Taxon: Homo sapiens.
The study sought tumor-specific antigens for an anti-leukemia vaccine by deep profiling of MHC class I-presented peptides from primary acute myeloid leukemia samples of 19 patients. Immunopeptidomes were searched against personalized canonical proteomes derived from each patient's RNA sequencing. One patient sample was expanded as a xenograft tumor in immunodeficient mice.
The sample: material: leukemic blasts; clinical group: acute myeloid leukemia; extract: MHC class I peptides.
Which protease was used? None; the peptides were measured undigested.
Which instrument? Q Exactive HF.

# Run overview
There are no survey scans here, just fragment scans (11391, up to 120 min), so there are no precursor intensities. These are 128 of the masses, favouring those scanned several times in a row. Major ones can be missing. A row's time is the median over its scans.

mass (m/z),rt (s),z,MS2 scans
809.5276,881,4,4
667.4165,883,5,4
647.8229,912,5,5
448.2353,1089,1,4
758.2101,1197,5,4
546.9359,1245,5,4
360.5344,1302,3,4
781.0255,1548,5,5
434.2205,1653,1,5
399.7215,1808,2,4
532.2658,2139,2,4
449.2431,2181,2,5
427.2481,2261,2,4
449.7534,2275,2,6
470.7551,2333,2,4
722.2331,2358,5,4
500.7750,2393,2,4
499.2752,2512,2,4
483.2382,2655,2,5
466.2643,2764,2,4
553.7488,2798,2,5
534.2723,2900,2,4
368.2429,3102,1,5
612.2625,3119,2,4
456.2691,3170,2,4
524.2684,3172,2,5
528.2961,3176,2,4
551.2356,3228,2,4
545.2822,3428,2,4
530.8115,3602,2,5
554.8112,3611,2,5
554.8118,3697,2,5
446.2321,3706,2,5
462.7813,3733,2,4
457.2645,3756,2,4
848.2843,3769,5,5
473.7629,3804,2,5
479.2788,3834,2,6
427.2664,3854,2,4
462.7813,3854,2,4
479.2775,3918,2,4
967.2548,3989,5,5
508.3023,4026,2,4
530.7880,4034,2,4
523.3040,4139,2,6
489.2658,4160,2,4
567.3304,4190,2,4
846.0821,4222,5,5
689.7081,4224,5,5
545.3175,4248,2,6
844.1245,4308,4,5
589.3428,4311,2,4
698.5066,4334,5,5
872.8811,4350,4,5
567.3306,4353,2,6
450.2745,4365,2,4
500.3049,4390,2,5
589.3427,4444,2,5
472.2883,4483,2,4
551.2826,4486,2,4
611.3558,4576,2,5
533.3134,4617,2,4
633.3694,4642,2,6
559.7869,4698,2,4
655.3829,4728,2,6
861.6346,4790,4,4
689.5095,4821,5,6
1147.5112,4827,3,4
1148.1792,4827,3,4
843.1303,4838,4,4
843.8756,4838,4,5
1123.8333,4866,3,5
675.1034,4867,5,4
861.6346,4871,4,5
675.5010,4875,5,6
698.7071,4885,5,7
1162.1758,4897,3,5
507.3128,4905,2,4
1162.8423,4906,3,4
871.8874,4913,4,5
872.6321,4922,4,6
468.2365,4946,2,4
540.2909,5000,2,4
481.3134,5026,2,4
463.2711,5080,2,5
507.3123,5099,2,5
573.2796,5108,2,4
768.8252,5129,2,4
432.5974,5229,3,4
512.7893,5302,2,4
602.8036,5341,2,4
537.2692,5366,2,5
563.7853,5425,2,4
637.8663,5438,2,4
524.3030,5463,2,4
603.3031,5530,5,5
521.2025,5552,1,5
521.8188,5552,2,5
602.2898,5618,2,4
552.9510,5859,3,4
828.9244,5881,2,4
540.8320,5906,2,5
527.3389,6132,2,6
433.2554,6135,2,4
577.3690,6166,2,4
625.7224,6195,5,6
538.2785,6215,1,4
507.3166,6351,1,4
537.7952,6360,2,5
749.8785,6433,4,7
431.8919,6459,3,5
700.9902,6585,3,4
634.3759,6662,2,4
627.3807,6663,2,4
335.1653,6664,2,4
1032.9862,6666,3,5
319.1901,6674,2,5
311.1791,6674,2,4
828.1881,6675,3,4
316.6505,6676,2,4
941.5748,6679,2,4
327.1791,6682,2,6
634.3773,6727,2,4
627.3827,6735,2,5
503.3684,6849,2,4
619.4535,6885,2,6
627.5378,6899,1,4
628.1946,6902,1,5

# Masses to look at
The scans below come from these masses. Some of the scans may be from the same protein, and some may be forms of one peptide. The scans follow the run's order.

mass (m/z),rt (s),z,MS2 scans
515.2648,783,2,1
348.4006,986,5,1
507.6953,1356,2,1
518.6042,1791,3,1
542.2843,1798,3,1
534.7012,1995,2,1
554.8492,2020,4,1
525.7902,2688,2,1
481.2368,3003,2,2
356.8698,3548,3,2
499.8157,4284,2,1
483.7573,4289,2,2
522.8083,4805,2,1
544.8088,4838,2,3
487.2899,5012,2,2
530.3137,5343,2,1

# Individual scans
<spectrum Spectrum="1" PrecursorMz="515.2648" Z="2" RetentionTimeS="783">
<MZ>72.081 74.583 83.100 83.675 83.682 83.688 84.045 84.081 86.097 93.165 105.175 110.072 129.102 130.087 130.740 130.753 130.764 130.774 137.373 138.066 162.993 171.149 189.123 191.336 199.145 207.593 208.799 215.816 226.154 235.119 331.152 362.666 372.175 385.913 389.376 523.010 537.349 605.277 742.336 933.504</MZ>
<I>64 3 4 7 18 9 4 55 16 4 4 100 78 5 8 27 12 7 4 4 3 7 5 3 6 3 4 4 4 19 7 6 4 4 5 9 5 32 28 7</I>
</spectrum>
Fragment matches: 189.123 is y2 | 235.119 is b2 | 605.277 is b5 | 742.336 is b6 | 331.152 is b3-H2O | 362.666 is b6-H2O++ | 171.149 is internal-VV-CO | 199.145 is internal-VV | 72.081 is imm(V) | 84.045 is imm(Q-NH3) | 110.072 is imm(H)
Plausible peptides:
- HPNQQHVVA - 95%

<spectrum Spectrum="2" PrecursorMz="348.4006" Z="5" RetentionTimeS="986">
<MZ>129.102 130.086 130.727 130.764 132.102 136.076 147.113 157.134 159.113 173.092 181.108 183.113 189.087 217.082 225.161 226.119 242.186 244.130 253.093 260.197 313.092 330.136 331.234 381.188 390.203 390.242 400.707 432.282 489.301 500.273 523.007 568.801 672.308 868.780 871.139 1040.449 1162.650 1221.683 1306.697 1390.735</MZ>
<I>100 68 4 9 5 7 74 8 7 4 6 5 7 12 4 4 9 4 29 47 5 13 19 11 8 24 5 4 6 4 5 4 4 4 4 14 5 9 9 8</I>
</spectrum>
Fragment matches: 147.113 is y1 | 260.197 is y2 | 331.234 is y3 | 432.282 is y4 | 489.301 is y5 | 253.093 is b2 | 381.188 is b3 | 672.308 is b5 | 400.707 is b6++ | 500.273 is b8++ | 568.801 is b9++ | 1306.697 is b11 | 129.102 is y1-H2O | 130.086 is y1-NH3 | 242.186 is y2-H2O | 1390.735 is b12-NH3 | 173.092 is internal-TA | 244.130 is internal-DK | 136.076 is imm(Y)
Plausible peptides:
- HDKQYKKAHLGTALK - 99%

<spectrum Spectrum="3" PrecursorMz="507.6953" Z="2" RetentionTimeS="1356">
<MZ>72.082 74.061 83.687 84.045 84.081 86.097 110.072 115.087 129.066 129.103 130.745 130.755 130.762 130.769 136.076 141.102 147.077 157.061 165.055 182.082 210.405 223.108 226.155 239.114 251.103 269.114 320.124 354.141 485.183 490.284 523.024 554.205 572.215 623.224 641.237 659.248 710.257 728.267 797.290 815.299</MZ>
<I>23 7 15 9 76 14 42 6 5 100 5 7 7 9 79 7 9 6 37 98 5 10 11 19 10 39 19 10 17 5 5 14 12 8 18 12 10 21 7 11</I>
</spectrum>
Fragment matches: 182.082 is y1 | 269.114 is y2 | 239.114 is b2 | 354.141 is b3 | 485.183 is b4 | 572.215 is b5 | 659.248 is b6 | 251.103 is y2-H2O | 554.205 is b5-H2O | 641.237 is b6-H2O | 728.267 is b7-H2O | 815.299 is b8-H2O | 74.061 is imm(T) | 110.072 is imm(H) | 136.076 is imm(Y)
Plausible peptides:
- HTDMSSSSY - 99%

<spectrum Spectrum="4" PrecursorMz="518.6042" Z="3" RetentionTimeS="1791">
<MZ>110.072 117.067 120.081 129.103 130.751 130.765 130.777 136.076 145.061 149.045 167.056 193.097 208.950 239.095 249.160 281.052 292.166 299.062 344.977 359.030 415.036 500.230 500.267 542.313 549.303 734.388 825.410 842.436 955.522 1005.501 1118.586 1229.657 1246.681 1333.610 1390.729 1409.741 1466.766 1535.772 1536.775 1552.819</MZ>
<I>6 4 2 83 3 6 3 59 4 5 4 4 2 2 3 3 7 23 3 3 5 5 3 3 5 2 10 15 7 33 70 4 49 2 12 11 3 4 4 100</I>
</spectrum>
Fragment matches: 842.436 is y7 | 1005.501 is y8 | 1118.586 is y9 | 1246.681 is y10 | 1409.741 is y11 | 1466.766 is y12 | 145.061 is b2 | 549.303 is b5 | 825.410 is y7-NH3 | 1229.657 is y10-NH3 | 117.067 is a2 | 292.166 is internal-YK | 110.072 is imm(H) | 136.076 is imm(Y)
Plausible peptides:
- SGYKIYPGHGRRY - 99%

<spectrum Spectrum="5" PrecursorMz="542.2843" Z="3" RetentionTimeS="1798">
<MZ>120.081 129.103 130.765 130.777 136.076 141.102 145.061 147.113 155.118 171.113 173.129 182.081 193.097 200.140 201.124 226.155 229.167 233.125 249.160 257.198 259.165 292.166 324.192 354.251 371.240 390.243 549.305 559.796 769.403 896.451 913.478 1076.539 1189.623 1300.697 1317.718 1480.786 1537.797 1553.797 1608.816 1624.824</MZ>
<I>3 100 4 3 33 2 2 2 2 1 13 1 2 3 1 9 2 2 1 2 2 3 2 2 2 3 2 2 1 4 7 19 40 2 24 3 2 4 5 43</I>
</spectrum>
Relative to scan 4, the neutral mass is about 71.04 Da heavier. Recurring here: that scan's b2 and b5. Shifted by that mass: that scan's y7 to 913.478 (y8 here), y8 to 1076.539 (y9 here), y9 to 1189.623 (y10 here), y10 to 1317.718 (y11 here), y11 to 1480.786 (y12 here).
Fragment matches: 913.478 is y8 | 1076.539 is y9 | 1189.623 is y10 | 1317.718 is y11 | 1480.786 is y12 | 1537.797 is y13 | 769.403 is y13++ | 145.061 is b2 | 549.305 is b5 | 896.451 is y8-NH3 | 1300.697 is y11-NH3 | 136.076 is imm(Y)
Plausible peptides:
- SGYKIYPGHGRRYA - 90%

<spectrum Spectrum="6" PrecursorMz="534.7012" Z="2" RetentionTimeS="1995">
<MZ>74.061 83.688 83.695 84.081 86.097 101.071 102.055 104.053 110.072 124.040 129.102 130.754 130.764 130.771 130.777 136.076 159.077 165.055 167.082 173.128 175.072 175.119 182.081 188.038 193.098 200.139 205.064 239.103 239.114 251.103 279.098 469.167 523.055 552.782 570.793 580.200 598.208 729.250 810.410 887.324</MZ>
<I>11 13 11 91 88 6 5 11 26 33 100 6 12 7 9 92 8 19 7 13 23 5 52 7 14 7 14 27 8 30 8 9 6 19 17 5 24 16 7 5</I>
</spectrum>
Fragment matches: 182.081 is y1 | 239.103 is y2 | 239.114 is b2 | 469.167 is b4 | 598.208 is b5 | 729.250 is b6 | 887.324 is b8 | 580.200 is b5-H2O | 74.061 is imm(T) | 102.055 is imm(E) | 104.053 is imm(M) | 110.072 is imm(H) | 136.076 is imm(Y)
Plausible peptides:
- HTDDEMTGY - 99%

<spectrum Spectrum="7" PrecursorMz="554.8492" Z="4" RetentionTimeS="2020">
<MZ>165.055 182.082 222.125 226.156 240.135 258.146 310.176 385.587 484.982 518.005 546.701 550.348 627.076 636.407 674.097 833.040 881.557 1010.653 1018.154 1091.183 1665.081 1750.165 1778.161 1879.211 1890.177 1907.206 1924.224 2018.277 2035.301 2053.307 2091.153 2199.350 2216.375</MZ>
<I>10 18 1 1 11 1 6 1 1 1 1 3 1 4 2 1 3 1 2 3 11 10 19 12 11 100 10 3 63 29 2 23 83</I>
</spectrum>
Fragment matches: 182.082 is y1 | 310.176 is y2 | 385.587 is b10+++ | 484.982 is b13+++ | 518.005 is b14+++ | 1665.081 is b15 | 833.040 is b15++ | 1778.161 is b16 | 1907.206 is b17 | 636.407 is b17+++ | 2035.301 is b18 | 1018.154 is b18++ | 1890.177 is b17-NH3 | 2018.277 is b18-NH3 | 1750.165 is a16 | 1879.211 is a17 | 550.348 is precursor-H2O++++ | 2216.375 is precursor | 240.135 is internal-EK-H2O | 258.146 is internal-EK
Plausible peptides:
- GRVRTKTVKKAARVIIEKY - 90%

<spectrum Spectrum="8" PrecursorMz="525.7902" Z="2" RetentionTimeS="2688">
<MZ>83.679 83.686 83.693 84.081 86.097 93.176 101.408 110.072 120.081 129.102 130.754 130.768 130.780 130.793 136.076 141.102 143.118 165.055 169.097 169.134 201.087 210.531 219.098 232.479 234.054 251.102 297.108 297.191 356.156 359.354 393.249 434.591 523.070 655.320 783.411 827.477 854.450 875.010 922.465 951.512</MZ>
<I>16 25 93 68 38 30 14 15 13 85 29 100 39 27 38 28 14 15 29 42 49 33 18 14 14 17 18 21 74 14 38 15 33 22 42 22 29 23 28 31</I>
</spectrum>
Fragment matches: 219.098 is y2 | 356.156 is y3 | 655.320 is y5 | 783.411 is y6 | 854.450 is y7 | 951.512 is y8 | 201.087 is y2-H2O | 169.134 is a2 | 297.191 is internal-PAK | 84.081 is imm(K-NH3) | 86.097 is imm(L/I) | 110.072 is imm(H)
Plausible peptides:
- VPAKWIHEA - 99%

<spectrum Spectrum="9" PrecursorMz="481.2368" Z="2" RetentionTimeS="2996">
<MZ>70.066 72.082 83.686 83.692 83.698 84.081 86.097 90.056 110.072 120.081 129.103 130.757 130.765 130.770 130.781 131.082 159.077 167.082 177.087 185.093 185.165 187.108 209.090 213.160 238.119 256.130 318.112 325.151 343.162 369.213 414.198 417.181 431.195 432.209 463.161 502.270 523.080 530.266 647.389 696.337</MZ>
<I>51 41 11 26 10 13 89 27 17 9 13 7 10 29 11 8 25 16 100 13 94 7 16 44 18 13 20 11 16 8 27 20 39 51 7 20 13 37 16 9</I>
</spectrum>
Fragment matches: 90.056 is y1 | 177.087 is y2 | 432.209 is y5 | 213.160 is b2 | 431.195 is b4 | 530.266 is b5 | 159.077 is y2-H2O | 414.198 is y5-H2O | 696.337 is b7-H2O | 185.165 is a2 | 502.270 is a5 | 167.082 is internal-PS-H2O | 185.093 is internal-PS | 238.119 is internal-PSA-H2O | 256.130 is internal-PSA | 318.112 is internal-VCD | 343.162 is internal-PSAS | 417.181 is internal-VCDV | 70.066 is imm(P) | 72.082 is imm(V) | 86.097 is imm(L/I)
Plausible peptides:
- IVCDVPSASA - 99%

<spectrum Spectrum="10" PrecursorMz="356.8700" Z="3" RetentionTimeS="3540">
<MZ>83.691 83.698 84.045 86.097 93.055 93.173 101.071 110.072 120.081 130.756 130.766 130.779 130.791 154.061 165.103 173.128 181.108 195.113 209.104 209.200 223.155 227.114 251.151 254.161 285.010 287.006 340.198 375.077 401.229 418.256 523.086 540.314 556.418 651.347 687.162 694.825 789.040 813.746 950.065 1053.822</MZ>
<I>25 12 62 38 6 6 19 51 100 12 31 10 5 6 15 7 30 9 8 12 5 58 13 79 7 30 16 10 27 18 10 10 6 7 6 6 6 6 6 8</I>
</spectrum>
Fragment matches: 227.114 is y2 | 340.198 is y3 | 540.314 is y5 | 254.161 is b2 | 401.229 is b3 | 209.104 is y2-H2O | 651.347 is y6-NH3 | 223.155 is internal-IH-CO | 251.151 is internal-IH | 84.045 is imm(Q-NH3) | 86.097 is imm(L/I) | 101.071 is imm(Q) | 110.072 is imm(H) | 120.081 is imm(F)
Plausible peptides:
- RPFQSIIHA - 80%
- RPFQSLIHA - 15%
The I/L forms fit the peaks equally well.

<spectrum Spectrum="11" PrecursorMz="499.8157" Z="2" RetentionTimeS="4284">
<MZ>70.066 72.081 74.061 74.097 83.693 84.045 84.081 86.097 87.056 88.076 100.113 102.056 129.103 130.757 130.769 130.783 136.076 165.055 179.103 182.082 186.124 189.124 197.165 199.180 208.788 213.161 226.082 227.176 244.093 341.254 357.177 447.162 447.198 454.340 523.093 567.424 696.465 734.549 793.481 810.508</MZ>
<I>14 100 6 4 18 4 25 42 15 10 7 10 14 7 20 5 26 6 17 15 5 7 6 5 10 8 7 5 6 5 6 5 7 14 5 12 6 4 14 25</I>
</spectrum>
Fragment matches: 189.124 is y2 | 341.254 is b3 | 454.340 is b4 | 567.424 is b5 | 696.465 is b6 | 810.508 is b7 | 793.481 is b7-NH3 | 199.180 is internal-LL-CO | 213.161 is internal-VL | 226.082 is internal-EN-H2O | 227.176 is internal-LL | 244.093 is internal-EN | 357.177 is internal-IEN | 72.081 is imm(V) | 84.045 is imm(E-H2O) | 84.081 is imm(K-NH3) | 86.097 is imm(L/I) | 87.056 is imm(N) | 102.056 is imm(E)
Plausible peptides:
- KVLLIENVA - 99%

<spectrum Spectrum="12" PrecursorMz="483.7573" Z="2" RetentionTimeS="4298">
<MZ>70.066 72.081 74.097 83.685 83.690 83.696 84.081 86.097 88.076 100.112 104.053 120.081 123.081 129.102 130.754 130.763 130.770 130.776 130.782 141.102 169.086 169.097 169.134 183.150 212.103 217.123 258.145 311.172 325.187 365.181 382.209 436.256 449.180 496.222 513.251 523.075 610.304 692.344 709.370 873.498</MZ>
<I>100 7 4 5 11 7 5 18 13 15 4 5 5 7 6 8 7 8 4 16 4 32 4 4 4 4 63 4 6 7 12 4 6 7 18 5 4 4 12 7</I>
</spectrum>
Fragment matches: 258.145 is y3 | 212.103 is b2 | 325.187 is b3 | 382.209 is b4 | 513.251 is b5 | 610.304 is b6 | 709.370 is b7 | 365.181 is b4-NH3 | 496.222 is b5-NH3 | 692.344 is b7-NH3 | 141.102 is internal-PA-CO | 169.097 is internal-PA | 70.066 is imm(P) | 72.081 is imm(V) | 86.097 is imm(L/I) | 104.053 is imm(M)
Plausible peptides:
- NPLGMPVPAA - 99%

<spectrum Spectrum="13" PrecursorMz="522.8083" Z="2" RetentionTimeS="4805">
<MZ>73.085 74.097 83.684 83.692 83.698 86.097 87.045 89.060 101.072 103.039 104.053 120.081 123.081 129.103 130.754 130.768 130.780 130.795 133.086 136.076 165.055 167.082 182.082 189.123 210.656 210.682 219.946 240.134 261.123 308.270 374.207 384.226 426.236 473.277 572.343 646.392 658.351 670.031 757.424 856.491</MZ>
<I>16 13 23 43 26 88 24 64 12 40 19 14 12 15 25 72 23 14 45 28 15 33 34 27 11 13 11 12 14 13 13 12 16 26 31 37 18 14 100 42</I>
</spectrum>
Fragment matches: 189.123 is y2 | 473.277 is b4 | 572.343 is b5 | 757.424 is b7 | 856.491 is b8 | 374.207 is internal-PYL | 384.226 is internal-VGQV | 658.351 is internal-PYLVGQ | 86.097 is imm(L/I) | 101.072 is imm(Q) | 136.076 is imm(Y)
Plausible peptides:
- VPYLVGQVVA - 90%

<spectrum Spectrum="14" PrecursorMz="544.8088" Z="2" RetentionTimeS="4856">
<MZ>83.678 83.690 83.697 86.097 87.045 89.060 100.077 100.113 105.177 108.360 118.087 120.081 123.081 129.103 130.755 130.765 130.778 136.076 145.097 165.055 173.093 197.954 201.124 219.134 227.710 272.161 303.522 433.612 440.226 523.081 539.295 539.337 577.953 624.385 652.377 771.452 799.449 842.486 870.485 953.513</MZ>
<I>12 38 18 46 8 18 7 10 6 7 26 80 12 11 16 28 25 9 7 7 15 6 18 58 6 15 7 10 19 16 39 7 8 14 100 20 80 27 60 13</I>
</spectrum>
Fragment matches: 118.087 is y1 | 219.134 is y2 | 440.226 is b4 | 539.295 is b5 | 652.377 is b6 | 799.449 is b7 | 870.485 is b8 | 100.077 is y1-H2O | 201.124 is y2-H2O | 272.161 is y3-H2O | 624.385 is a6 | 771.452 is a7 | 842.486 is a8 | 145.097 is internal-AT-CO | 173.093 is internal-AT | 86.097 is imm(L/I) | 120.081 is imm(F)
Plausible peptides:
- RPADVIFATV - 99%

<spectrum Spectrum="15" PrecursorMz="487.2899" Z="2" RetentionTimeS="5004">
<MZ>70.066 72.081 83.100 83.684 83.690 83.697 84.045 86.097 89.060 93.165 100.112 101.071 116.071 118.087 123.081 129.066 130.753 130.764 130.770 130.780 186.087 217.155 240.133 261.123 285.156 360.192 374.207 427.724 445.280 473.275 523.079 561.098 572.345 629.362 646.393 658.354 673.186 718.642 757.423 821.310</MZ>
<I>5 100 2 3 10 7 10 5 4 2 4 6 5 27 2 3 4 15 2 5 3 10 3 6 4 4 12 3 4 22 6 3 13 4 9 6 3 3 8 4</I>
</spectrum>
Against scan 13, the neutral mass is about 71.04 Da lighter. Recurring here: that scan's b4, b5 and b7. Moved by the same mass: that scan's y2 to 118.087 (y1 here).
Fragment matches: 118.087 is y1 | 217.155 is y2 | 360.192 is b3 | 473.275 is b4 | 572.345 is b5 | 629.362 is b6 | 757.423 is b7 | 445.280 is a4 | 186.087 is internal-GQ | 261.123 is internal-PY | 285.156 is internal-VGQ | 374.207 is internal-PYL | 658.354 is internal-PYLVGQ | 70.066 is imm(P) | 72.081 is imm(V) | 84.045 is imm(Q-NH3) | 86.097 is imm(L/I) | 101.071 is imm(Q)
Plausible peptides:
- VPYLVGQVV - 99%

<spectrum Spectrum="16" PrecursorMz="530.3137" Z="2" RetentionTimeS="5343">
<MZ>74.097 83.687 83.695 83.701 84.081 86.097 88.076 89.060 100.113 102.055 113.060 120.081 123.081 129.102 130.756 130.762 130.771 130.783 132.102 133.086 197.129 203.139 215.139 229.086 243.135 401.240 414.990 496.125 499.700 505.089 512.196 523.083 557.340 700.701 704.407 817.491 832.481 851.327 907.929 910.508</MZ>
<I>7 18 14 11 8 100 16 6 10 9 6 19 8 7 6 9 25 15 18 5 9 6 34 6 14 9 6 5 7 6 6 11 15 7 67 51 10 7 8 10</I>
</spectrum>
Fragment matches: 132.102 is y1 | 203.139 is y2 | 401.240 is y4 | 557.340 is y5 | 704.407 is y6 | 817.491 is y7 | 243.135 is b2 | 910.508 is b8-H2O | 102.055 is a1 | 215.139 is a2 | 86.097 is imm(L/I) | 120.081 is imm(F)
Plausible peptides:
- ELLFRPTAL - 99%

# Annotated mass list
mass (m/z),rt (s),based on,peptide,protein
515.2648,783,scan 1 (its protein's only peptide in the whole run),HPNQQHVVA,NUP43 (rests on one peptide)
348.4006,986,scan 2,HDKQYKKAHLGTALK,RPS23
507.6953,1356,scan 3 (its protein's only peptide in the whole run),HTDMSSSSY,KANSL1 (rests on one peptide)
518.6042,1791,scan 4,SGYKIYPGHGRRY,RPL24
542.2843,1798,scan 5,SGYKIYPGHGRRYA,RPL24
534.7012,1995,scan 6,HTDDEMTGY,MAPK14
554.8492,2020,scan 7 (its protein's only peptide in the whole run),GRVRTKTVKKAARVIIEKY,RPS17 (rests on one peptide)
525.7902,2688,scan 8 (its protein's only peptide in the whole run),VPAKWIHEA,NUP98 (rests on one peptide)
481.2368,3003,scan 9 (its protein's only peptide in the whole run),IVCDVPSASA,MAGT1 (rests on one peptide)
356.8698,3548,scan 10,RPFQSIIHA (I or L uncertain),MAPK14 (or a close relative)
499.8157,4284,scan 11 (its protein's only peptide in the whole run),KVLLIENVA,GPX1 (rests on one peptide)
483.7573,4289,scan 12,NPLGMPVPAA,CSNK2A1 (or a close relative)
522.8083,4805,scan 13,VPYLVGQVVA,UROD
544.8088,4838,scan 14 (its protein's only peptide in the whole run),RPADVIFATV,MCM7 (rests on one peptide)
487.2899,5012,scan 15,VPYLVGQVV,UROD
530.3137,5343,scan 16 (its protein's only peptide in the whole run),ELLFRPTAL,MORC3 (rests on one peptide)

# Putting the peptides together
- Scans 4 and 5: 2 peptides of Large ribosomal subunit protein eL24 (RPL24, P83731). These scans cover residues 9-22 of its 157 residues.
- Scans 6 and 10: 2 peptides of Mitogen-activated protein kinase 14 (MAPK14, Q16539). These scans cover residues 57-65 and 174-182 of its 360 residues. 1 of the peptides could also come from a close relative.
- Scans 13 and 15: 2 peptides of Uroporphyrinogen decarboxylase (UROD, P06132). These scans cover residues 200-209 of its 367 residues.